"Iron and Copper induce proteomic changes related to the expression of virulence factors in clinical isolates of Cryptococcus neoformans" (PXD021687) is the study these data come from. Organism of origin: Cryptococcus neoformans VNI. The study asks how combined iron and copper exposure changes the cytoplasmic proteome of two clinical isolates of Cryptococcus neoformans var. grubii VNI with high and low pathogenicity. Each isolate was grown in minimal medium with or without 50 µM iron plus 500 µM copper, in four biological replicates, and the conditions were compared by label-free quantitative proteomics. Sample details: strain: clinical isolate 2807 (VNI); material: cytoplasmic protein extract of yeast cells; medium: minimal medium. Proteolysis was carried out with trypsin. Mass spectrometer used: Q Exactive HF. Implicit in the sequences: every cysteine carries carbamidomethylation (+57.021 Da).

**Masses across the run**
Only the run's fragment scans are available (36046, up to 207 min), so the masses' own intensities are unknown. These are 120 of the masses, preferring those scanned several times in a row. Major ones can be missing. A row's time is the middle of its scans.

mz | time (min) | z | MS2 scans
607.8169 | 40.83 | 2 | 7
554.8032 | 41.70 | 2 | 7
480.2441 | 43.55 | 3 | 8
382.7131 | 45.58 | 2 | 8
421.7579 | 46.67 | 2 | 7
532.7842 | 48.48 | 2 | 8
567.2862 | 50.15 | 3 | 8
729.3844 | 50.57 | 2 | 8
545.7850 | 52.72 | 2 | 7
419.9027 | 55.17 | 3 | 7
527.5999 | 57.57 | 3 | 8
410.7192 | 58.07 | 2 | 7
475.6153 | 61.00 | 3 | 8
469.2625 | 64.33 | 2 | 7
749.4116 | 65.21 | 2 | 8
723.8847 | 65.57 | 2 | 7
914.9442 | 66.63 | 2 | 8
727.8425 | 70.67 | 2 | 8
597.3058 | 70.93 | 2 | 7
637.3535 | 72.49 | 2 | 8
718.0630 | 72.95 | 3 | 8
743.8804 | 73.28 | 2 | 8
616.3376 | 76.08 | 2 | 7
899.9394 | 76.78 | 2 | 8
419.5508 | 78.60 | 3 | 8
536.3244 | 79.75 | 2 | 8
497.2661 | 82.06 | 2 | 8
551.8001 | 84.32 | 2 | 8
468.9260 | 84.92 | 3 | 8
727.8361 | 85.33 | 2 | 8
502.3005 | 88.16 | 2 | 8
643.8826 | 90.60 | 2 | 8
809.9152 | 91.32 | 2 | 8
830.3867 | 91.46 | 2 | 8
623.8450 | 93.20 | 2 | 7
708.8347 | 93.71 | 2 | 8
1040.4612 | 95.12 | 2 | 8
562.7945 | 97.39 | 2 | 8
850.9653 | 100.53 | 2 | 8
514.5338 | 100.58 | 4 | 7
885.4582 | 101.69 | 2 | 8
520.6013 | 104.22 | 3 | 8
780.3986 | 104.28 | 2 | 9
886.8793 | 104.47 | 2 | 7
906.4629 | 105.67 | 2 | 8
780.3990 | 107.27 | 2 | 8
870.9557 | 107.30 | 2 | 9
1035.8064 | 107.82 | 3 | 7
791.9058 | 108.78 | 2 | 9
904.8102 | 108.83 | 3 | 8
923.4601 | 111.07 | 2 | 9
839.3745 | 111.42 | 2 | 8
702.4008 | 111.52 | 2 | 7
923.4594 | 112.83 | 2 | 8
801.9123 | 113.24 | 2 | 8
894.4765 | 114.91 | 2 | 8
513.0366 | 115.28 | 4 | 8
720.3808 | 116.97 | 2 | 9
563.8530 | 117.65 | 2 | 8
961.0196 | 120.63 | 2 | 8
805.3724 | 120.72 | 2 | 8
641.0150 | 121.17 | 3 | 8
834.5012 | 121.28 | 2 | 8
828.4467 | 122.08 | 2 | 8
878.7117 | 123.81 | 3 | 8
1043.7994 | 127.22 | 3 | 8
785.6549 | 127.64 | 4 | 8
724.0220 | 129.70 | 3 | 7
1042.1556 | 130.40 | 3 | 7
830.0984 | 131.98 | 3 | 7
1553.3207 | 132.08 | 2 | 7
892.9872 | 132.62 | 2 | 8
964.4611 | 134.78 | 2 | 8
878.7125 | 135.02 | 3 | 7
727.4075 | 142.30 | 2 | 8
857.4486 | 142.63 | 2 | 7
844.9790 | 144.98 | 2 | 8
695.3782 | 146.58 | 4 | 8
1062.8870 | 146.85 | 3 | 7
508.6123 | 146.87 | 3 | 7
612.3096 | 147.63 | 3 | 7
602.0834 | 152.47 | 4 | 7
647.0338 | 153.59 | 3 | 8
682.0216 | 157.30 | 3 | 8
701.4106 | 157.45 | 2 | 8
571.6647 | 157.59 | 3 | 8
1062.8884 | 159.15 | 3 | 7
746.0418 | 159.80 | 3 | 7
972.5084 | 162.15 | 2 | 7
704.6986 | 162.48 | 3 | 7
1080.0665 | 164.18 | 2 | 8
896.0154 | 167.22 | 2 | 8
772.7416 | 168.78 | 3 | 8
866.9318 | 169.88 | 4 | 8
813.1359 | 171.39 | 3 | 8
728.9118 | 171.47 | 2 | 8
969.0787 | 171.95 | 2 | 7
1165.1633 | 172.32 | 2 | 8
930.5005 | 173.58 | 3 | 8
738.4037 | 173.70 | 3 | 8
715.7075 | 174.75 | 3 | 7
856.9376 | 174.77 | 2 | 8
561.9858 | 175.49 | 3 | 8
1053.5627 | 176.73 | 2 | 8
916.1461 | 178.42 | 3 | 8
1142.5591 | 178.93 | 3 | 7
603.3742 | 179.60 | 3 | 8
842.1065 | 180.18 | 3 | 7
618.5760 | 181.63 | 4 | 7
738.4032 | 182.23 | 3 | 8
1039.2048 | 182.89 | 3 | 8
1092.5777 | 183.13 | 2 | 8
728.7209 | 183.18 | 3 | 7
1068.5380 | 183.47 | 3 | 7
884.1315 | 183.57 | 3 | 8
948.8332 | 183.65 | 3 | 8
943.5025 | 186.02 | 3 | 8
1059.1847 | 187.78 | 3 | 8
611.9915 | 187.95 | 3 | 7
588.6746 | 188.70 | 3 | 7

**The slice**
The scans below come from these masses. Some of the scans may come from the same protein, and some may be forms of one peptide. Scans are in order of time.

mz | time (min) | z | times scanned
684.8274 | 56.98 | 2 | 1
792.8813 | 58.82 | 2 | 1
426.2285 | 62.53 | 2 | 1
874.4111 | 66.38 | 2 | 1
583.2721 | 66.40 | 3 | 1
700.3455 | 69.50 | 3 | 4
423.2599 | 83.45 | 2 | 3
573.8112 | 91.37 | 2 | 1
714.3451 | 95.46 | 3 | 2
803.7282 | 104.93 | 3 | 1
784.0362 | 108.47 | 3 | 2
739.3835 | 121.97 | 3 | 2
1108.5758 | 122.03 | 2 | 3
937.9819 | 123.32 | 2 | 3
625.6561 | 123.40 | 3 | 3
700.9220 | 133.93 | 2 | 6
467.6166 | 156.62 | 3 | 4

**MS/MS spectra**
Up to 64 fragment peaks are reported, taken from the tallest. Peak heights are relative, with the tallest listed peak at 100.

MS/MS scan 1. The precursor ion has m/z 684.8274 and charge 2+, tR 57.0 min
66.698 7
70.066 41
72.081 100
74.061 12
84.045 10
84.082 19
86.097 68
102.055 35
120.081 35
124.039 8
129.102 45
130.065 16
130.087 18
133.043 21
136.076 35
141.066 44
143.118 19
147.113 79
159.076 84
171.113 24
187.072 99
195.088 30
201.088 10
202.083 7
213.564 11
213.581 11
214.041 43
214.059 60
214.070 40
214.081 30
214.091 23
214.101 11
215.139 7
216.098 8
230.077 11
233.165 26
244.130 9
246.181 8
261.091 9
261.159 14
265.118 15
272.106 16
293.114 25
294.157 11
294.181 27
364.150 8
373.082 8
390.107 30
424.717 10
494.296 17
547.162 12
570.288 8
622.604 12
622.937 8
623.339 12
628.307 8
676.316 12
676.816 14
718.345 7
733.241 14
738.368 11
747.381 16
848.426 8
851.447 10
Peak annotations: y1 at 147.113 | y2 at 294.181 | y4 at 494.296 | y5 at 623.339 | y6 at 738.368 | y7 at 851.447 | y9++ at 570.288 | b2 at 230.077 | b3 at 390.107 | y1-H2O at 129.102 | y1-NH3 at 130.087 | b3-NH3 at 373.082 | a2 at 202.083 | prec-NH3++ at 676.316 | imm(E-H2O) at 84.045 | imm(K-NH3) at 84.082 | imm(L/I) at 86.097 | imm(E) at 102.055 | imm(F) at 120.081 | imm(C(cam)) at 133.043 | prec-NH3++ isotope at 676.816
Candidate: NDCKIDESLFK
Confidence: firm, 99%
Source protein: Bifunctional purine biosynthesis protein ADE16 (ADE16, J9VJP1)

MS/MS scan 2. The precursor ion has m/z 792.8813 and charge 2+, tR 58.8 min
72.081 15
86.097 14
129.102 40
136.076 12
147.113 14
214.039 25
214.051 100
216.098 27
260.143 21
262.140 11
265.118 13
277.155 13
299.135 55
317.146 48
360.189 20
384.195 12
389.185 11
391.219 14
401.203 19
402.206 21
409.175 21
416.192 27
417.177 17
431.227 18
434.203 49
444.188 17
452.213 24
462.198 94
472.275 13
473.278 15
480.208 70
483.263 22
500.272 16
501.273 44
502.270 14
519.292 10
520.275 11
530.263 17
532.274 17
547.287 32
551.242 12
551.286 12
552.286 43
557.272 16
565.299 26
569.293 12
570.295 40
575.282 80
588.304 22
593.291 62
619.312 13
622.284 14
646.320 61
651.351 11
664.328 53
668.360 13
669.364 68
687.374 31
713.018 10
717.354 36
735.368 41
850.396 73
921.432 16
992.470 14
Peak annotations: y1 at 147.113 | y2 at 262.140 | y3 at 409.175 | y8 at 850.396 | y9 at 921.432 | y10 at 992.470 | b3 at 216.098 | b4 at 317.146 | b5 at 480.208 | b6 at 593.291 | b7 at 664.328 | b8 at 735.368 | y1-H2O at 129.102 | y9-H2O++ at 452.213 | b4-H2O at 299.135 | b5-H2O at 462.198 | b6-H2O at 575.282 | b7-H2O at 646.320 | b8-H2O at 717.354 | a6 at 565.299 | int TY at 265.118 | int YL at 277.155 | imm(L/I) at 86.097 | imm(Y) at 136.076
Candidate: SGATYLAAPSGSIM[+15.9949]DK
Confidence: firm, 99%
Source protein: Bifunctional purine biosynthesis protein ADE16 (ADE16, J9VJP1)

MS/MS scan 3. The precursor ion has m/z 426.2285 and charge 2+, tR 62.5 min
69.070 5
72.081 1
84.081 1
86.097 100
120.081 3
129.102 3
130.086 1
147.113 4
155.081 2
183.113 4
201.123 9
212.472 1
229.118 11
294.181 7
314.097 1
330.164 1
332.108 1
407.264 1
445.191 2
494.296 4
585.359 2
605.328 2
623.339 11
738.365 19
Relative to scan 1, this peptide measures about 517.20 Da lighter. Shared peaks include scan 1's y1, y2, y4, y5 and y6.
Peak annotations: y1 at 147.113 | y2 at 294.181 | y3 at 407.264 | y4 at 494.296 | y5 at 623.339 | y6 at 738.365 | b2 at 229.118 | b4 at 445.191 | y1-H2O at 129.102 | y1-NH3 at 130.086 | y5-H2O at 605.328 | a2 at 201.123 | a3 at 330.164 | int DES-H2O at 314.097 | int DES at 332.108 | imm(K-NH3) at 84.081 | imm(L/I) at 86.097 | imm(F) at 120.081
Candidate: IDESLFK
Confidence: firm, 99%
Source protein: Bifunctional purine biosynthesis protein ADE16 (ADE16, J9VJP1)

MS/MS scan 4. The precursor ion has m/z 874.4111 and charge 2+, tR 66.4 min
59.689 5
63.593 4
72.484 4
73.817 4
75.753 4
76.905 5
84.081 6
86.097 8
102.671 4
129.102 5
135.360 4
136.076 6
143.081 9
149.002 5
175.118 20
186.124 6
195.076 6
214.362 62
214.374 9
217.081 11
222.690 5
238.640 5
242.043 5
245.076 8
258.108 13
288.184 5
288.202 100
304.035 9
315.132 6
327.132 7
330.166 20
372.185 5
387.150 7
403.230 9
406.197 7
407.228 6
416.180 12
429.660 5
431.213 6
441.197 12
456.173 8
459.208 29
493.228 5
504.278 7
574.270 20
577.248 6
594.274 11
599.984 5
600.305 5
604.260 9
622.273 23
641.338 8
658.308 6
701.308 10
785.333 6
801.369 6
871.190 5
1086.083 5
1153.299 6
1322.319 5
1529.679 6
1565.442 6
Peak annotations: y1 at 175.118 | y2 at 288.202 | y3 at 403.230 | y4 at 504.278 | y5 at 641.338 | y6 at 801.369 | b2 at 143.081 | b3 at 258.108 | b4 at 387.150 | b7 at 701.308 | b5-H2O at 456.173 | int TDL at 330.166 | imm(L/I) at 86.097
Candidate: AADESNLVFCHTDLR
Confidence: firm, 99%
Source protein: Bifunctional purine biosynthesis protein ADE16 (ADE16, J9VJP1)

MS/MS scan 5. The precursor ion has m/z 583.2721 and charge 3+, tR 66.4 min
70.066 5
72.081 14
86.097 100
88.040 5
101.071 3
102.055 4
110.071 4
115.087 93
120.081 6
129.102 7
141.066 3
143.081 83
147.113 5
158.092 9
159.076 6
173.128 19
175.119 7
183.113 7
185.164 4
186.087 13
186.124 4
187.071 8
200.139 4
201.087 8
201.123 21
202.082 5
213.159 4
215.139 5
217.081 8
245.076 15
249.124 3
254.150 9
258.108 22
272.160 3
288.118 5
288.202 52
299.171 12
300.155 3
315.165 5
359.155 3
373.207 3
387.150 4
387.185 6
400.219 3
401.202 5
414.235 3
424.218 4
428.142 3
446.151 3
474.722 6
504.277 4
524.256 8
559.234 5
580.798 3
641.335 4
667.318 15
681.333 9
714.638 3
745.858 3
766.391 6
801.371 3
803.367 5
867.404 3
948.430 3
Same neutral mass as scan 4, in a different charge state and at about the same time. Recurring here: that scan's b2, b3, b4, y1, y2, y4, y5 and y6.
Peak annotations: y1 at 175.119 | y2 at 288.202 | y4 at 504.277 | y5 at 641.335 | y6 at 801.371 | y7 at 948.430 | y7++ at 474.722 | y8++ at 524.256 | y9++ at 580.798 | y11++ at 681.333 | y12++ at 745.858 | y13++ at 803.367 | b2 at 143.081 | b3 at 258.108 | b4 at 387.150 | y1-NH3 at 158.092 | a2 at 115.087 | a4 at 359.155 | int AD-CO at 159.076 | int LV-CO at 185.164 | int AD at 187.071 | int SN at 202.082 | int LV at 213.159 | int ES at 217.081 | int DE at 245.076 | int SNL at 315.165 | int SNLV at 414.235 | int DESN at 446.151 | imm(V) at 72.081 | imm(L/I) at 86.097 | imm(D) at 88.040 | imm(E) at 102.055 | imm(H) at 110.071 | imm(F) at 120.081
Candidate: AADESNLVFCHTDLR
Confidence: firm, 99%
Source protein: Bifunctional purine biosynthesis protein ADE16 (ADE16, J9VJP1)
Apparently also in the isolation window: ISAEVGWNYK, 2+, precursor 583.79. Ions: y1 at 147.113 | b2 at 201.123 | b3 at 272.160 | b4 at 401.202 | y3 at 424.218 | y5 at 667.318 | y6 at 766.391

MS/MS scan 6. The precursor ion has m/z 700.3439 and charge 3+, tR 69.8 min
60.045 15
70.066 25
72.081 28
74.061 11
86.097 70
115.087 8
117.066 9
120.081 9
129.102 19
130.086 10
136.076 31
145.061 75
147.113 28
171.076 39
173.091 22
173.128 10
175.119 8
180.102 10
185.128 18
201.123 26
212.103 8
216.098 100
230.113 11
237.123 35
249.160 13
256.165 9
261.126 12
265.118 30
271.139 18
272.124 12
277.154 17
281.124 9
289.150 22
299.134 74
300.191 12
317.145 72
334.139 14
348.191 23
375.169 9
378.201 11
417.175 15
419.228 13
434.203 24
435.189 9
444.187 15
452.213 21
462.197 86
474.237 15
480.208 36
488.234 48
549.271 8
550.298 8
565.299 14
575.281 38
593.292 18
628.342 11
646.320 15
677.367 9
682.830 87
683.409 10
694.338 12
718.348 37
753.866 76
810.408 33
Compared with scan 2, this peptide measures about 514.26 Da heavier. The peaks in common include that scan's b3, b4, b5, b6 and y1.
Peak annotations: y1 at 147.113 | y1++ at 74.061 | y4 at 549.271 | y5 at 677.367 | y12++ at 682.830 | y13++ at 718.348 | y14++ at 753.866 | y15++ at 810.408 | b2 at 145.061 | b3 at 216.098 | b4 at 317.145 | b5 at 480.208 | b6 at 593.292 | y1-H2O at 129.102 | y1-NH3 at 130.086 | b4-H2O at 299.134 | b5-H2O at 462.197 | b6-H2O at 575.281 | b7-H2O at 646.320 | a1 at 60.045 | a2 at 117.066 | a4 at 289.150 | a5 at 452.213 | a6 at 565.299 | prec-H2O+++ at 694.338 | int AT at 173.091 | int SI-CO at 173.128 | int LA at 185.128 | int SI at 201.123 | int GAT-H2O at 212.103 | int GAT at 230.113 | int TY-CO at 237.123 | int YL-CO at 249.160 | int LAA at 256.165 | int TY at 265.118 | int YL at 277.154 | int YLA at 348.191 | int MDK at 375.169 | int TYL at 378.201 | int YLAA at 419.228 | imm(P) at 70.066 | imm(L/I) at 86.097 | imm(Y) at 136.076
Candidate: SGATYLAAPSGSIMDKECIK
Confidence: firm, 99%
Source protein: Bifunctional purine biosynthesis protein ADE16 (ADE16, J9VJP1)

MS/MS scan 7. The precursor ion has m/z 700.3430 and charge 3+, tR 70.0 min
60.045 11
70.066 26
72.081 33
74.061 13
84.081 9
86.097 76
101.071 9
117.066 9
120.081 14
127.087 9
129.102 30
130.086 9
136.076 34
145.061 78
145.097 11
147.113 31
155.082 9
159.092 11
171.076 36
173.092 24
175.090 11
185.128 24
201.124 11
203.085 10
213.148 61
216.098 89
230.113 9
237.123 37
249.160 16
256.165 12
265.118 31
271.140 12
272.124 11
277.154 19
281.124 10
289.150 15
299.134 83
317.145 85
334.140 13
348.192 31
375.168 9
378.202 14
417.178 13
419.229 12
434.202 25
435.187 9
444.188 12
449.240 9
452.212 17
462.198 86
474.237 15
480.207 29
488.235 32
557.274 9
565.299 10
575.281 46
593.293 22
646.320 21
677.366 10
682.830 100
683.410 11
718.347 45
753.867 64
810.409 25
Same precursor as scan 6 and at about the same time. The peaks in common include scan 6's b6, y1, y1++, y5, y12++, y13++, y14++ and y15++.
Peak annotations: y1 at 147.113 | y1++ at 74.061 | y5 at 677.366 | y12++ at 682.830 | y13++ at 718.347 | y14++ at 753.867 | y15++ at 810.409 | b2 at 145.061 | b3 at 216.098 | b4 at 317.145 | b5 at 480.207 | b6 at 593.293 | y1-H2O at 129.102 | y1-NH3 at 130.086 | b4-H2O at 299.134 | b5-H2O at 462.198 | b6-H2O at 575.281 | b7-H2O at 646.320 | a1 at 60.045 | a2 at 117.066 | a4 at 289.150 | a5 at 452.212 | a6 at 565.299 | int AT-CO at 145.097 | int AT-H2O at 155.082 | int AT at 173.092 | int LA at 185.128 | int SI at 201.124 | int GAT at 230.113 | int TY-CO at 237.123 | int YL-CO at 249.160 | int LAA at 256.165 | int TY at 265.118 | int YL at 277.154 | int YLA at 348.192 | int MDK at 375.168 | int TYL at 378.202 | int YLAA at 419.229 | int ATYL at 449.240 | imm(P) at 70.066 | imm(K-NH3) at 84.081 | imm(L/I) at 86.097 | imm(Y) at 136.076
Candidate: SGATYLAAPSGSIMDKECIK
Confidence: good, 90%
Source protein: Bifunctional purine biosynthesis protein ADE16 (ADE16, J9VJP1)

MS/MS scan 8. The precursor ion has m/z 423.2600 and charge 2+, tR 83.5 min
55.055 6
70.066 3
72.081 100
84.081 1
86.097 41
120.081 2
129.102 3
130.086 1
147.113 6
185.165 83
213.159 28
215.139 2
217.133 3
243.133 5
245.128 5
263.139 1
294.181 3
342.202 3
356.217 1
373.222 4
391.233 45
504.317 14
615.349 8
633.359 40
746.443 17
Peak annotations: y1 at 147.113 | y2 at 294.181 | y3 at 391.233 | y4 at 504.317 | y5 at 633.359 | y6 at 746.443 | b2 at 213.159 | b3 at 342.202 | y1-H2O at 129.102 | y1-NH3 at 130.086 | y3-H2O at 373.222 | y5-H2O at 615.349 | a2 at 185.165 | int LE-CO at 215.139 | int PF-CO at 217.133 | int LE at 243.133 | int PF at 245.128 | int LEL at 356.217 | imm(P) at 70.066 | imm(V) at 72.081 | imm(K-NH3) at 84.081 | imm(L/I) at 86.097 | imm(F) at 120.081
Candidate: VLELPFK
Confidence: firm, 99%
Source protein: Bifunctional purine biosynthesis protein ADE16 (ADE16, J9VJP1)

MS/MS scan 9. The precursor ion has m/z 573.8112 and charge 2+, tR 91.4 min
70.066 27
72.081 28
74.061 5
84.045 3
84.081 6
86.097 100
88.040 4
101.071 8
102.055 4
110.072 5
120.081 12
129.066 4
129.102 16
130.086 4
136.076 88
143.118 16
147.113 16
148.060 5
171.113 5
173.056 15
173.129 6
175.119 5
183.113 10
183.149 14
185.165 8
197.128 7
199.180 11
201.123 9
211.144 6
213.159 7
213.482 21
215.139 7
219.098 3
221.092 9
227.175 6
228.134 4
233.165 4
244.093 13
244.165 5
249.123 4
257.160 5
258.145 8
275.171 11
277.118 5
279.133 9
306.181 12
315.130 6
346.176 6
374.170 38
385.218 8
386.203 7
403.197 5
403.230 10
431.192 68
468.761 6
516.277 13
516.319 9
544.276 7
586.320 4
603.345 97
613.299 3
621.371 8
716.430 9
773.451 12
Peak annotations: y1 at 147.113 | y2 at 275.171 | y3 at 403.230 | y5 at 603.345 | y6 at 716.430 | y7 at 773.451 | y8++ at 468.761 | b3 at 374.170 | b4 at 431.192 | b5 at 544.276 | y1-H2O at 129.102 | y1-NH3 at 130.086 | y2-H2O at 257.160 | y2-NH3 at 258.145 | y3-H2O at 385.218 | y3-NH3 at 386.203 | y5-NH3 at 586.320 | b6-H2O at 613.299 | a1 at 84.045 | a2 at 183.113 | a3 at 346.176 | a4 at 403.197 | int GI-CO at 143.118 | int GI at 171.113 | int IS-CO at 173.129 | int IS at 201.123 | int YG at 221.092 | imm(V) at 72.081 | imm(K-NH3) at 84.081 | imm(L/I) at 86.097 | imm(Q) at 101.071 | imm(Y) at 136.076
Candidate: [-17.0265]-QVYGISLQQK
Confidence: firm, 99%
Source protein: Bifunctional purine biosynthesis protein ADE16 (ADE16, J9VJP1)

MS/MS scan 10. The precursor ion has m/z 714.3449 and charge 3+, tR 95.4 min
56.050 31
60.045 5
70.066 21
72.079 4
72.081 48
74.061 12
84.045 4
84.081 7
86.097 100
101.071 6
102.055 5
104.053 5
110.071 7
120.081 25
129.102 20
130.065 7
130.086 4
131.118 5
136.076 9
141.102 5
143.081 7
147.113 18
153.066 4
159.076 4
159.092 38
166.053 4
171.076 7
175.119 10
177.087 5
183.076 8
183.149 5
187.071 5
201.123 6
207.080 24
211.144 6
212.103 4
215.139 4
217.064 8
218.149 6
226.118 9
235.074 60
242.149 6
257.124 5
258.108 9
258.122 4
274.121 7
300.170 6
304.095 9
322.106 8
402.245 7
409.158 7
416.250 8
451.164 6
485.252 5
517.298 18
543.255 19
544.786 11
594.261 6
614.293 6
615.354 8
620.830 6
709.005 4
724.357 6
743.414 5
Peak annotations: y1 at 147.113 | y1++ at 74.061 | y2 at 218.149 | y4 at 416.250 | y5 at 517.298 | y9++ at 485.252 | y12++ at 620.830 | b2 at 235.074 | b3 at 322.106 | y1-H2O at 129.102 | y1-NH3 at 130.086 | y2-NH3 at 201.123 | b2-CH4SO at 171.076 | b2-H2O at 217.064 | b3-CH4SO at 258.108 | b3-H2O at 304.095 | b4-H2O at 451.164 | a2 at 207.080 | imm(S) at 60.045 | imm(P) at 70.066 | imm(V) at 72.081 | imm(K-NH3) at 84.081 | imm(L/I) at 86.097 | imm(M) at 104.053 | imm(H) at 110.071 | imm(F) at 120.081
Candidate: M[+15.9949]SSFGDFIALSHTVDTPTAK
Confidence: good, 90%
Source protein: Bifunctional purine biosynthesis protein ADE16 (ADE16, J9VJP1)

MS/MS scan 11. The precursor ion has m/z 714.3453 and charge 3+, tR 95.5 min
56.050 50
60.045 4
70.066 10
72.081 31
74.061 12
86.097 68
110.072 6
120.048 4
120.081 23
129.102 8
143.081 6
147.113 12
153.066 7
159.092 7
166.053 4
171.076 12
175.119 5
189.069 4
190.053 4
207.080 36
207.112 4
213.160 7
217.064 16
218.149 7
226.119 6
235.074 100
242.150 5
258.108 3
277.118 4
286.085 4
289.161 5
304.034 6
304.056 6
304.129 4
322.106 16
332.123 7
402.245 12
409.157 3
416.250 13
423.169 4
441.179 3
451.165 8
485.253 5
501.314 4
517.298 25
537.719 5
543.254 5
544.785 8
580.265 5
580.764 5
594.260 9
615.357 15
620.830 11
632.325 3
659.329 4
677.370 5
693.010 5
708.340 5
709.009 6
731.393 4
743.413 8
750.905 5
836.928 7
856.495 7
The same precursor as scan 10 and at about the same time. Recurring here: that scan's b3, y1, y1++, y2, y4, y5, y9++ and y12++.
Peak annotations: y1 at 147.113 | y1++ at 74.061 | y2 at 218.149 | y4 at 416.250 | y5 at 517.298 | y6 at 632.325 | y7 at 731.393 | y9++ at 485.253 | y12++ at 620.830 | y13++ at 677.370 | y14++ at 750.905 | y16++ at 836.928 | b2 at 235.074 | b3 at 322.106 | y1-H2O at 129.102 | b2-CH4SO at 171.076 | b2-H2O at 217.064 | b3-CH4SO at 258.108 | b4-H2O at 451.165 | a1 at 120.048 | a2 at 207.080 | prec-CH4SO+++ at 693.010 | prec-H2O+++ at 708.340 | imm(S) at 60.045 | imm(P) at 70.066 | imm(V) at 72.081 | imm(L/I) at 86.097 | imm(H) at 110.072 | imm(F) at 120.081
Candidate: M[+15.9949]SSFGDFIALSHTVDTPTAK
Confidence: firm, 99%
Source protein: Bifunctional purine biosynthesis protein ADE16 (ADE16, J9VJP1)

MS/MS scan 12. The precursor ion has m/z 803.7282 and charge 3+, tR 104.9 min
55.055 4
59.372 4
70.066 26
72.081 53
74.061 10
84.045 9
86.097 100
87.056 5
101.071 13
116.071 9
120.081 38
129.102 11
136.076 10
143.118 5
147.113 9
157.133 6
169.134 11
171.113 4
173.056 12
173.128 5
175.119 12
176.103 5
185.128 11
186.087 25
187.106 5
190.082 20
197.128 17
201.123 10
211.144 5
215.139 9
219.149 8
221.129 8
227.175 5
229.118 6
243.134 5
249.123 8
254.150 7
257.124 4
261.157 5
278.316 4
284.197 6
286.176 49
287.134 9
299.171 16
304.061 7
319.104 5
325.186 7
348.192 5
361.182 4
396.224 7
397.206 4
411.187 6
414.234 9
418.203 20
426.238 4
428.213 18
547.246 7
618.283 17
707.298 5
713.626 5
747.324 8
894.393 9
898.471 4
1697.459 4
Peak annotations: y1 at 175.119 | y3 at 361.182 | y4 at 418.203 | y5 at 547.246 | y6 at 618.283 | y7 at 747.324 | y8 at 894.393 | y2-NH3 at 287.134 | int ANA at 257.124 | int NAI at 299.171 | int FVT at 348.192 | imm(V) at 72.081 | imm(T) at 74.061 | imm(E-H2O) at 84.045 | imm(L/I) at 86.097 | imm(N) at 87.056 | imm(Q) at 101.071 | imm(F) at 120.081
Candidate: ADKANAIDLFVTGQAFEAEGGER
Confidence: good, 90%
Source protein: Bifunctional purine biosynthesis protein ADE16 (ADE16, J9VJP1)

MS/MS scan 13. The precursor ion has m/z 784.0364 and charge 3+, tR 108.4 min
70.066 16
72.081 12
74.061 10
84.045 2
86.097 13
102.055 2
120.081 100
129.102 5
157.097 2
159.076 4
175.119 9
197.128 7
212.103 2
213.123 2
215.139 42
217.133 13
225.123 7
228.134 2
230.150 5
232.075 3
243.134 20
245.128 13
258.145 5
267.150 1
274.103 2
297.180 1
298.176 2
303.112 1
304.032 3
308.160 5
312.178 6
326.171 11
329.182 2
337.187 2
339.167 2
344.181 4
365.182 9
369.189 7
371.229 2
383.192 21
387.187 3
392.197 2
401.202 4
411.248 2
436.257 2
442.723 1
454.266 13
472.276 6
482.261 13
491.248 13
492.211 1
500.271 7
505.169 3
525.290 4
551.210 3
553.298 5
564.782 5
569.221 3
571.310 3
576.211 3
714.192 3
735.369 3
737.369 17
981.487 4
Peak annotations: y1 at 175.119 | y2 at 312.178 | y3 at 411.248 | y4 at 525.290 | y6 at 737.369 | y6++ at 369.189 | y7++ at 442.723 | y8 at 981.487 | y8++ at 491.248 | y9++ at 564.782 | b2 at 243.134 | b3 at 344.181 | b4 at 401.202 | b5 at 500.271 | b6 at 571.310 | b2-H2O at 225.123 | b3-H2O at 326.171 | b4-H2O at 383.192 | b5-H2O at 482.261 | b6-H2O at 553.298 | a1 at 102.055 | a2 at 215.139 | a5 at 472.276 | int GV-CO at 129.102 | int GV at 157.097 | int TG at 159.076 | int FP-CO at 217.133 | int GVA at 228.134 | int AC at 232.075 | int FP at 245.128 | int TGV at 258.145 | int ASD at 274.103 | int ACA at 303.112 | int TGVA at 329.182 | int LTGV at 371.229 | int FFP at 392.197 | imm(P) at 70.066 | imm(V) at 72.081 | imm(T) at 74.061 | imm(E-H2O) at 84.045 | imm(L/I) at 86.097 | imm(F) at 120.081
Candidate: ELTGVACASDAFFPFPDNVHR
Confidence: firm, 99%
Source protein: Bifunctional purine biosynthesis protein ADE16 (ADE16, J9VJP1)

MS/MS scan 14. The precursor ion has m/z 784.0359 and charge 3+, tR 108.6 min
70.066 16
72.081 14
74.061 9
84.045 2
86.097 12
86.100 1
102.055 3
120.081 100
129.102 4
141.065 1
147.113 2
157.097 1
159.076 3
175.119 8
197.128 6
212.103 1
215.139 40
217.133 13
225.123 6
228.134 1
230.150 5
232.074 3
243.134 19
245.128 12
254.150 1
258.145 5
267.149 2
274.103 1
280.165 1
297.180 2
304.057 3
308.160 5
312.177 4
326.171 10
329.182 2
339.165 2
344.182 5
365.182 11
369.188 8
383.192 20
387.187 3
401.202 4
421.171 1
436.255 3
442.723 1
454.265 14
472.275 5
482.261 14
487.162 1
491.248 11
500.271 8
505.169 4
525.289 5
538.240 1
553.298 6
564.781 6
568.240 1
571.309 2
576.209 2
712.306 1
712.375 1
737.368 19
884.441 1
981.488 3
The same precursor as scan 13 and at about the same time. Recurring here: scan 13's y2, y4, y6, y6++, y7++, y8, y8++ and y9++.
Peak annotations: y1 at 175.119 | y2 at 312.177 | y4 at 525.289 | y6 at 737.368 | y6++ at 369.188 | y7 at 884.441 | y7++ at 442.723 | y8 at 981.488 | y8++ at 491.248 | y9++ at 564.781 | b2 at 243.134 | b3 at 344.182 | b4 at 401.202 | b5 at 500.271 | b6 at 571.309 | b2-H2O at 225.123 | b3-H2O at 326.171 | b4-H2O at 383.192 | b5-H2O at 482.261 | b6-H2O at 553.298 | a1 at 102.055 | a2 at 215.139 | a5 at 472.275 | int GV-CO at 129.102 | int TG-H2O at 141.065 | int GV at 157.097 | int TG at 159.076 | int FP-CO at 217.133 | int GVA at 228.134 | int AC at 232.074 | int FP at 245.128 | int TGV at 258.145 | int ASD at 274.103 | int TGVA at 329.182 | int SDAF at 421.171 | imm(P) at 70.066 | imm(V) at 72.081 | imm(T) at 74.061 | imm(E-H2O) at 84.045 | imm(L/I) at 86.097 | imm(F) at 120.081
Candidate: ELTGVACASDAFFPFPDNVHR
Confidence: firm, 99%
Source protein: Bifunctional purine biosynthesis protein ADE16 (ADE16, J9VJP1)

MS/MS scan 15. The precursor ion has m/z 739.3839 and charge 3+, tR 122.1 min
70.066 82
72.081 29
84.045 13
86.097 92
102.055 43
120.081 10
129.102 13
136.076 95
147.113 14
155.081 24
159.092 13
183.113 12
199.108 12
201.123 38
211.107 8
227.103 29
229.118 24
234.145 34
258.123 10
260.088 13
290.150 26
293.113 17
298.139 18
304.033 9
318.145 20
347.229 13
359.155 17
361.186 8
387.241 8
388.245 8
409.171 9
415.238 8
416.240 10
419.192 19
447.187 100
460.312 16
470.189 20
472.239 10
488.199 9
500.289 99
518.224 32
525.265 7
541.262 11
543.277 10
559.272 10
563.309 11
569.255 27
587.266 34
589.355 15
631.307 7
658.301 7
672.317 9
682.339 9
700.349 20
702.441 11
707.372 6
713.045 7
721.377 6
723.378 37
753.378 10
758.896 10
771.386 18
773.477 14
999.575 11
Peak annotations: y1 at 147.113 | y2 at 234.145 | y3 at 347.229 | y4 at 460.312 | y5 at 589.355 | y6 at 702.441 | y7 at 773.477 | y7++ at 387.241 | y9 at 999.575 | y9++ at 500.289 | y13++ at 723.378 | y14++ at 758.896 | b2 at 229.118 | b5 at 488.199 | b6 at 587.266 | b7 at 700.349 | b8 at 771.386 | y1-H2O at 129.102 | b2-H2O at 211.107 | b3-H2O at 298.139 | b5-H2O at 470.189 | b6-H2O at 569.255 | b7-H2O at 682.339 | b8-H2O at 753.378 | a1 at 102.055 | a2 at 201.123 | a6 at 559.272 | int PG at 155.081 | int EP-CO at 199.108 | int EP at 227.103 | int SDG at 260.088 | int YE at 293.113 | int PGY at 318.145 | int VSDG at 359.155 | int PGYE at 447.187 | imm(P) at 70.066 | imm(V) at 72.081 | imm(E-H2O) at 84.045 | imm(L/I) at 86.097 | imm(Y) at 136.076
Candidate: EVSDGVIAPGYEPEALEILSK
Confidence: firm, 99%
Source protein: Bifunctional purine biosynthesis protein ADE16 (ADE16, J9VJP1)

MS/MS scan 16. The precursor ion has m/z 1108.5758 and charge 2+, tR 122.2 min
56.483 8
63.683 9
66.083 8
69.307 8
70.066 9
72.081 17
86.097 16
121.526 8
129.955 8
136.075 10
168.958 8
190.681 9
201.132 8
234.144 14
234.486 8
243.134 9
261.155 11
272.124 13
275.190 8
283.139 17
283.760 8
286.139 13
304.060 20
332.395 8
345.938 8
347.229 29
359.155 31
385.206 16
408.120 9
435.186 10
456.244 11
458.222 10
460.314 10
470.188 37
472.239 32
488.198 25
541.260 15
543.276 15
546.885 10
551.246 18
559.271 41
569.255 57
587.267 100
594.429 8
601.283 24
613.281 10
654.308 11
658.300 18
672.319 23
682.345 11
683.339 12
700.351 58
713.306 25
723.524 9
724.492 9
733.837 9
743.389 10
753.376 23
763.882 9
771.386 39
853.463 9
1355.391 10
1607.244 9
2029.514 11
Same neutral mass as scan 15, in a different charge state and at about the same time. The peaks in common include that scan's b5, b6, b7, b8, y2, y3 and y4.
Peak annotations: y2 at 234.144 | y3 at 347.229 | y4 at 460.314 | b5 at 488.198 | b6 at 587.267 | b7 at 700.351 | b8 at 771.386 | b5-H2O at 470.188 | b6-H2O at 569.255 | b7-H2O at 682.345 | b8-H2O at 753.376 | a6 at 559.271 | a8 at 743.389 | int LE at 243.134 | int DGV at 272.124 | int VSDG at 359.155 | int DGVI at 385.206 | imm(P) at 70.066 | imm(V) at 72.081 | imm(L/I) at 86.097 | imm(Y) at 136.075
Candidate: EVSDGVIAPGYEPEALEILSK
Confidence: good, 90%
Source protein: Bifunctional purine biosynthesis protein ADE16 (ADE16, J9VJP1)

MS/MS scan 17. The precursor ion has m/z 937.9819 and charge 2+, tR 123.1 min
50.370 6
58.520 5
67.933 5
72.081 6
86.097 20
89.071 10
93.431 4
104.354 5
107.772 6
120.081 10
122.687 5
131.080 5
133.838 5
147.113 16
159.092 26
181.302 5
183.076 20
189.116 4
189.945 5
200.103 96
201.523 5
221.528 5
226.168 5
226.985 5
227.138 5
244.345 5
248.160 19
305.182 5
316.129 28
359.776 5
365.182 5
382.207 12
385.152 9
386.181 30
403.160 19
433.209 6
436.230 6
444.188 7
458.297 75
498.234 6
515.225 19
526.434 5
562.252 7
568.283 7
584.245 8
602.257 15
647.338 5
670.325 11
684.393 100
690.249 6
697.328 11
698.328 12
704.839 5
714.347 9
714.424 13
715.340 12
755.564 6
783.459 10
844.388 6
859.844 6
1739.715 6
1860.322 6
Peak annotations: y1 at 147.113 | y2 at 248.160 | y4 at 458.297 | y6 at 684.393 | y7 at 783.459 | b2 at 200.103 | b3 at 386.181 | b4 at 515.225 | b5 at 602.257 | b6 at 715.340 | b2-NH3 at 183.076 | b5-H2O at 584.245 | b6-H2O at 697.328 | int WE at 316.129 | int WES-H2O at 385.152 | int WES at 403.160 | int QWE at 444.188 | imm(V) at 72.081 | imm(L/I) at 86.097 | imm(F) at 120.081 | imm(W) at 159.092
Candidate: AQWESLFETVPEPLTK
Confidence: firm, 99%
Source protein: Bifunctional purine biosynthesis protein ADE16 (ADE16, J9VJP1)

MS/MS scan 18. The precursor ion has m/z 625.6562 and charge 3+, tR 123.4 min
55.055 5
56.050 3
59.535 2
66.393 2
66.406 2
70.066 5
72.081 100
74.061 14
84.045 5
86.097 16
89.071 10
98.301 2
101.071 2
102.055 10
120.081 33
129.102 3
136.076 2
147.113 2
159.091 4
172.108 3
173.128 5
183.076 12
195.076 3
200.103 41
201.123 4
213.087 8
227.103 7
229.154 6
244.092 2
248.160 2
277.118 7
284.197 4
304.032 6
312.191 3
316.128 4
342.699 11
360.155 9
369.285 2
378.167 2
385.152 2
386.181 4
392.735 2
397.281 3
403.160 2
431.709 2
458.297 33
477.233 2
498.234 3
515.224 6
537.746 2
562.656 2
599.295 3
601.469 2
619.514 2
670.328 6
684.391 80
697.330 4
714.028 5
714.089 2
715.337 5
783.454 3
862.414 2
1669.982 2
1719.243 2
The same neutral mass as scan 17, in a different charge state and at about the same time. Shared peaks include scan 17's b3, b4, b6, y1, y2, y4, y6 and y7.
Peak annotations: y1 at 147.113 | y1++ at 74.061 | y2 at 248.160 | y4 at 458.297 | y6 at 684.391 | y6++ at 342.699 | y7 at 783.454 | b2 at 200.103 | b3 at 386.181 | b4 at 515.224 | b6 at 715.337 | b7 at 862.414 | y1-H2O at 129.102 | b2-NH3 at 183.076 | b6-H2O at 697.330 | a2 at 172.108 | int SL-CO at 173.128 | int SL at 201.123 | int PE at 227.103 | int FE at 277.118 | int PLT at 312.191 | int WE at 316.128 | int FET-H2O at 360.155 | int FET at 378.167 | int WES-H2O at 385.152 | int WES at 403.160 | int ESLF at 477.233 | imm(P) at 70.066 | imm(V) at 72.081 | imm(E-H2O) at 84.045 | imm(L/I) at 86.097 | imm(Q) at 101.071 | imm(E) at 102.055 | imm(F) at 120.081 | imm(W) at 159.091
Candidate: AQWESLFETVPEPLTK
Confidence: firm, 99%
Source protein: Bifunctional purine biosynthesis protein ADE16 (ADE16, J9VJP1)

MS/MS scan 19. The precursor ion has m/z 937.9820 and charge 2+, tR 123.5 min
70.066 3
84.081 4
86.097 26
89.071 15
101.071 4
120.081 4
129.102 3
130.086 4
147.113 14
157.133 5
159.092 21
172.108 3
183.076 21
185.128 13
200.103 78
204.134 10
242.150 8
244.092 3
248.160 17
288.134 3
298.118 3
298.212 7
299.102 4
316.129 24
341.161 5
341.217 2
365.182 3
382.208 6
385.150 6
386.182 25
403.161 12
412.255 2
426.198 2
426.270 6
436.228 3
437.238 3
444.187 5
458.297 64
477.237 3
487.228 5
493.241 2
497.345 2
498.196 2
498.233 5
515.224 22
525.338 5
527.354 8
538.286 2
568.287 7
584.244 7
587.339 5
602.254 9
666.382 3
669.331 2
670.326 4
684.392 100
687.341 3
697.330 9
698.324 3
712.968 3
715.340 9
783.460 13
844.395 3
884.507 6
The same precursor as scan 17 and at about the same time. Shared peaks include scan 17's b4, b5, b6, y1, y2, y4, y6 and y7.
Peak annotations: y1 at 147.113 | y2 at 248.160 | y4 at 458.297 | y5 at 587.339 | y6 at 684.392 | y7 at 783.460 | y8 at 884.507 | b2 at 200.103 | b3 at 386.182 | b4 at 515.224 | b5 at 602.254 | b6 at 715.340 | y1-H2O at 129.102 | y1-NH3 at 130.086 | y6-H2O at 666.382 | b2-NH3 at 183.076 | b4-NH3 at 498.196 | b5-H2O at 584.244 | b6-H2O at 697.330 | b7-H2O at 844.395 | a2 at 172.108 | a4 at 487.228 | a6 at 687.341 | int WE-CO at 288.134 | int WE-H2O at 298.118 | int WE at 316.129 | int WES-H2O at 385.150 | int WES at 403.161 | int PEPL at 437.238 | int QWE at 444.187 | int ESLF at 477.237 | int PEPLT at 538.286 | imm(P) at 70.066 | imm(K-NH3) at 84.081 | imm(L/I) at 86.097 | imm(Q) at 101.071 | imm(F) at 120.081 | imm(W) at 159.092
Candidate: AQWESLFETVPEPLTK
Confidence: firm, 99%
Source protein: Bifunctional purine biosynthesis protein ADE16 (ADE16, J9VJP1)

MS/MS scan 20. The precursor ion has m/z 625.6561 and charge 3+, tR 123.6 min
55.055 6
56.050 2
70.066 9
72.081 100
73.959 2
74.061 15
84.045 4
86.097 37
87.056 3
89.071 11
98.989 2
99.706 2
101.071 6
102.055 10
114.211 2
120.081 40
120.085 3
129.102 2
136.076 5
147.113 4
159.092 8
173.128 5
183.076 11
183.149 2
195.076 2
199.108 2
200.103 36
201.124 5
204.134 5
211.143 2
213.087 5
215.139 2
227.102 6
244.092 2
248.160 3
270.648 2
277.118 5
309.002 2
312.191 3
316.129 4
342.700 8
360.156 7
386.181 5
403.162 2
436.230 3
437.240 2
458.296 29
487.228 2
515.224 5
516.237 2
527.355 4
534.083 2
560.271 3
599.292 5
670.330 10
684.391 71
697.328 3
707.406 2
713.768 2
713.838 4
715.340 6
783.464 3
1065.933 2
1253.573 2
The same precursor as scan 18 and at about the same time. Recurring here: scan 18's b6, y1, y1++, y2, y4, y6, y6++ and y7.
Peak annotations: y1 at 147.113 | y1++ at 74.061 | y2 at 248.160 | y4 at 458.296 | y6 at 684.391 | y6++ at 342.700 | y7 at 783.464 | b2 at 200.103 | b3 at 386.181 | b4 at 515.224 | b6 at 715.340 | y1-H2O at 129.102 | b2-NH3 at 183.076 | b6-H2O at 697.328 | a4 at 487.228 | int SL-CO at 173.128 | int PL-CO at 183.149 | int PE-CO at 199.108 | int SL at 201.124 | int PL at 211.143 | int LT at 215.139 | int PE at 227.102 | int FE at 277.118 | int PLT at 312.191 | int WE at 316.129 | int WES at 403.162 | int PEPL at 437.240 | imm(P) at 70.066 | imm(V) at 72.081 | imm(E-H2O) at 84.045 | imm(L/I) at 86.097 | imm(Q) at 101.071 | imm(E) at 102.055 | imm(F) at 120.081 | imm(W) at 159.092
Candidate: AQWESLFETVPEPLTK
Confidence: firm, 99%
Source protein: Bifunctional purine biosynthesis protein ADE16 (ADE16, J9VJP1)

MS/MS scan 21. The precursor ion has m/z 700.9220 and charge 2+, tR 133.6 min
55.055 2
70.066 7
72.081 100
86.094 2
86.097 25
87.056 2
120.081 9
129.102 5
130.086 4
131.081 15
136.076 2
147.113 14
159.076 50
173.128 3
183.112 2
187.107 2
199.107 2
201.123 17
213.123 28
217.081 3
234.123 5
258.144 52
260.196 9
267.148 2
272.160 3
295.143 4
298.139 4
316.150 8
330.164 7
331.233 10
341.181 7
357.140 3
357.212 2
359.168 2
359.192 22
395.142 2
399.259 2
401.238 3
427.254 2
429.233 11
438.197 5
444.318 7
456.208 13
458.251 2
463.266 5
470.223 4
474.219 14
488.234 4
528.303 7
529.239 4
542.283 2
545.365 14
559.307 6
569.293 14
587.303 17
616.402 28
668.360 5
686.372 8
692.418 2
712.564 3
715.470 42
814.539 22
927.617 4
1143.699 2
Peak annotations: y1 at 147.113 | y2 at 260.196 | y3 at 331.233 | y4 at 444.318 | y5 at 545.365 | y6 at 616.402 | y7 at 715.470 | y8 at 814.539 | y9 at 927.617 | y11 at 1143.699 | b2 at 159.076 | b3 at 258.144 | b4 at 359.192 | b5 at 474.219 | b6 at 587.303 | b7 at 686.372 | y1-H2O at 129.102 | y1-NH3 at 130.086 | y8-NH3++ at 399.259 | b4-H2O at 341.181 | b5-H2O at 456.208 | b6-H2O at 569.293 | b7-H2O at 668.360 | a2 at 131.081 | a6 at 559.307 | int VT-CO at 173.128 | int VT-H2O at 183.112 | int VT at 201.123 | int TD at 217.081 | int AVT at 272.160 | int VTD-H2O at 298.139 | int VTD at 316.150 | int TDL at 330.164 | int ATLA at 357.212 | int DLVV at 427.254 | int VTDL at 429.233 | imm(V) at 72.081 | imm(L/I) at 86.097
Candidate: SAVTDLVVATLALK
Confidence: firm, 99%
Source protein: Bifunctional purine biosynthesis protein ADE16 (ADE16, J9VJP1)

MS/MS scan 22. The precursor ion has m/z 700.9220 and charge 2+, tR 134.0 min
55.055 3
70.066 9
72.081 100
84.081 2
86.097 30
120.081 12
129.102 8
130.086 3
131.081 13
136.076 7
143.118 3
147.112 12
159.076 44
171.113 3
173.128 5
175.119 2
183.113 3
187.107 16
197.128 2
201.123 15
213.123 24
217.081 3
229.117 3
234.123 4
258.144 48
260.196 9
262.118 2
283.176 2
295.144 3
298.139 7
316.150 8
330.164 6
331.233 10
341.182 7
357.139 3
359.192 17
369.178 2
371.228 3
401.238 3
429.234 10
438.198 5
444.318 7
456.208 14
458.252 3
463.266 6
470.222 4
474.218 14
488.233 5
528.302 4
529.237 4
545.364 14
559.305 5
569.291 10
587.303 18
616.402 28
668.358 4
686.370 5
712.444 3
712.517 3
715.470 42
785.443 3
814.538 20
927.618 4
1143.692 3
Same precursor as scan 21 and at about the same time. Shared peaks include scan 21's y3, y4, y5, y6, y7, y8, y9 and y11.
Peak annotations: y1 at 147.112 | y2 at 260.196 | y3 at 331.233 | y4 at 444.318 | y5 at 545.364 | y6 at 616.402 | y7 at 715.470 | y8 at 814.538 | y9 at 927.618 | y11 at 1143.692 | b2 at 159.076 | b3 at 258.144 | b4 at 359.192 | b5 at 474.218 | b6 at 587.303 | b7 at 686.370 | b8 at 785.443 | y1-H2O at 129.102 | y1-NH3 at 130.086 | b4-H2O at 341.182 | b5-H2O at 456.208 | b6-H2O at 569.291 | b7-H2O at 668.358 | a2 at 131.081 | a6 at 559.305 | int AV-CO at 143.118 | int AV at 171.113 | int VT-CO at 173.128 | int VT-H2O at 183.113 | int VT at 201.123 | int TD at 217.081 | int DL at 229.117 | int VTD-H2O at 298.139 | int VTD at 316.150 | int TDL at 330.164 | int VVAT at 371.228 | int VTDL at 429.234 | imm(V) at 72.081 | imm(K-NH3) at 84.081 | imm(L/I) at 86.097
Candidate: SAVTDLVVATLALK
Confidence: firm, 99%
Source protein: Bifunctional purine biosynthesis protein ADE16 (ADE16, J9VJP1)

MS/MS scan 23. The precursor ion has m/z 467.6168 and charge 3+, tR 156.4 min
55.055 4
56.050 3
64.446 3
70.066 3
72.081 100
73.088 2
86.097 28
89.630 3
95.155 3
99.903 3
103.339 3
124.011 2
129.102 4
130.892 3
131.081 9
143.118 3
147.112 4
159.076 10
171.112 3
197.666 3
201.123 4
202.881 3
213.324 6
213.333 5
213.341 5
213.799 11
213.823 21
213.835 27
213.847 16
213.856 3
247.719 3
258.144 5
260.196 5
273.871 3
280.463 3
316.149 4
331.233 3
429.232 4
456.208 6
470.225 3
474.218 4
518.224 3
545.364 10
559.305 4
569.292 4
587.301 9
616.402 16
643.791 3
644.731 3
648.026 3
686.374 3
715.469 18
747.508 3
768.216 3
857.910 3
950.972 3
Same neutral mass as scan 21, in a different charge state, but 23 min later. Shared peaks include that scan's b6, b7, y1, y2, y3, y5, y6 and y7.
Peak annotations: y1 at 147.112 | y2 at 260.196 | y3 at 331.233 | y5 at 545.364 | y6 at 616.402 | y7 at 715.469 | b2 at 159.076 | b3 at 258.144 | b5 at 474.218 | b6 at 587.301 | b7 at 686.374 | y1-H2O at 129.102 | b5-H2O at 456.208 | b6-H2O at 569.292 | a2 at 131.081 | a6 at 559.305 | int AV-CO at 143.118 | int AV at 171.112 | int VT at 201.123 | int VTD at 316.149 | int VTDL at 429.232 | imm(V) at 72.081 | imm(L/I) at 86.097
Candidate: SAVTDLVVATLALK
Confidence: firm, 99%
Source protein: Bifunctional purine biosynthesis protein ADE16 (ADE16, J9VJP1)

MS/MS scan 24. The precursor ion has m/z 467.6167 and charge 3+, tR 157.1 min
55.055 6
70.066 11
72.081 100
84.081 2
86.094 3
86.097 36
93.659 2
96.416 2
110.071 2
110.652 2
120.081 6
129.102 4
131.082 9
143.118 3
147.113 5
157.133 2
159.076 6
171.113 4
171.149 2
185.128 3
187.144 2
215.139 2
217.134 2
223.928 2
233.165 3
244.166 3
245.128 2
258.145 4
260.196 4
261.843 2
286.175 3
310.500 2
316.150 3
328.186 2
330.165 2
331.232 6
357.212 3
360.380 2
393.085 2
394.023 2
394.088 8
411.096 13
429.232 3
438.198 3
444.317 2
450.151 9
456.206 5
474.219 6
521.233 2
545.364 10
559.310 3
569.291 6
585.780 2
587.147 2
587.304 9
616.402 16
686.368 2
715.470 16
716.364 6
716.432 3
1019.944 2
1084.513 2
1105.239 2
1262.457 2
Same precursor as scan 23. Recurring here: scan 23's b6, b7, y1, y2, y3, y5, y6 and y7.
Peak annotations: y1 at 147.113 | y2 at 260.196 | y3 at 331.232 | y4 at 444.317 | y5 at 545.364 | y6 at 616.402 | y7 at 715.470 | b2 at 159.076 | b3 at 258.145 | b5 at 474.219 | b6 at 587.304 | b7 at 686.368 | y1-H2O at 129.102 | b5-H2O at 456.206 | b6-H2O at 569.291 | a2 at 131.082 | a6 at 559.310 | int AV-CO at 143.118 | int LA-CO at 157.133 | int AV at 171.113 | int LA at 185.128 | int TL-CO at 187.144 | int TL at 215.139 | int ATL at 286.175 | int VTD at 316.150 | int DLV at 328.186 | int TDL at 330.165 | int ATLA at 357.212 | int VTDL at 429.232 | imm(V) at 72.081 | imm(K-NH3) at 84.081 | imm(L/I) at 86.097
Candidate: SAVTDLVVATLALK
Confidence: firm, 99%
Source protein: Bifunctional purine biosynthesis protein ADE16 (ADE16, J9VJP1)

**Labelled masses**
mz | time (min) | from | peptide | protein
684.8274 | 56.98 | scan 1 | NDCKIDESLFK | ADE16
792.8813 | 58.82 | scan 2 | SGATYLAAPSGSIM[+15.9949]DK | ADE16
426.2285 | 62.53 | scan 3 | IDESLFK | ADE16
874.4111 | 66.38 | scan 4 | AADESNLVFCHTDLR | ADE16
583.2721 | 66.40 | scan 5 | AADESNLVFCHTDLR | ADE16
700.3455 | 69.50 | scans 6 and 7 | SGATYLAAPSGSIMDKECIK | ADE16
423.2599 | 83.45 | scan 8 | VLELPFK | ADE16
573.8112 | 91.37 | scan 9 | [-17.0265]-QVYGISLQQK | ADE16
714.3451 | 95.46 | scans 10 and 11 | M[+15.9949]SSFGDFIALSHTVDTPTAK | ADE16
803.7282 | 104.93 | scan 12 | ADKANAIDLFVTGQAFEAEGGER | ADE16
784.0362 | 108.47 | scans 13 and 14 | ELTGVACASDAFFPFPDNVHR | ADE16
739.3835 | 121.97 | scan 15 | EVSDGVIAPGYEPEALEILSK | ADE16
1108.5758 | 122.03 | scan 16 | EVSDGVIAPGYEPEALEILSK | ADE16
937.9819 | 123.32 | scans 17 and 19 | AQWESLFETVPEPLTK | ADE16
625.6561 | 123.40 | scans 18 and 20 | AQWESLFETVPEPLTK | ADE16
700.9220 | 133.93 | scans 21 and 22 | SAVTDLVVATLALK | ADE16
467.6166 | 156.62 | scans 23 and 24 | SAVTDLVVATLALK | ADE16

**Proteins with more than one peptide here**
- Scans 1, 2, 3, 4, 5, 6, 7, 8, 9, 10, 11, 12, 13, 14, 15, 16, 17, 18, 19, 20, 21, 22, 23 and 24: 13 peptides of Bifunctional purine biosynthesis protein ADE16 (ADE16, J9VJP1). These scans cover residues 323-342, 347-367, 391-400, 402-412, 424-437, 484-490, 496-534, 543-563 and 567-601 of its 605 residues.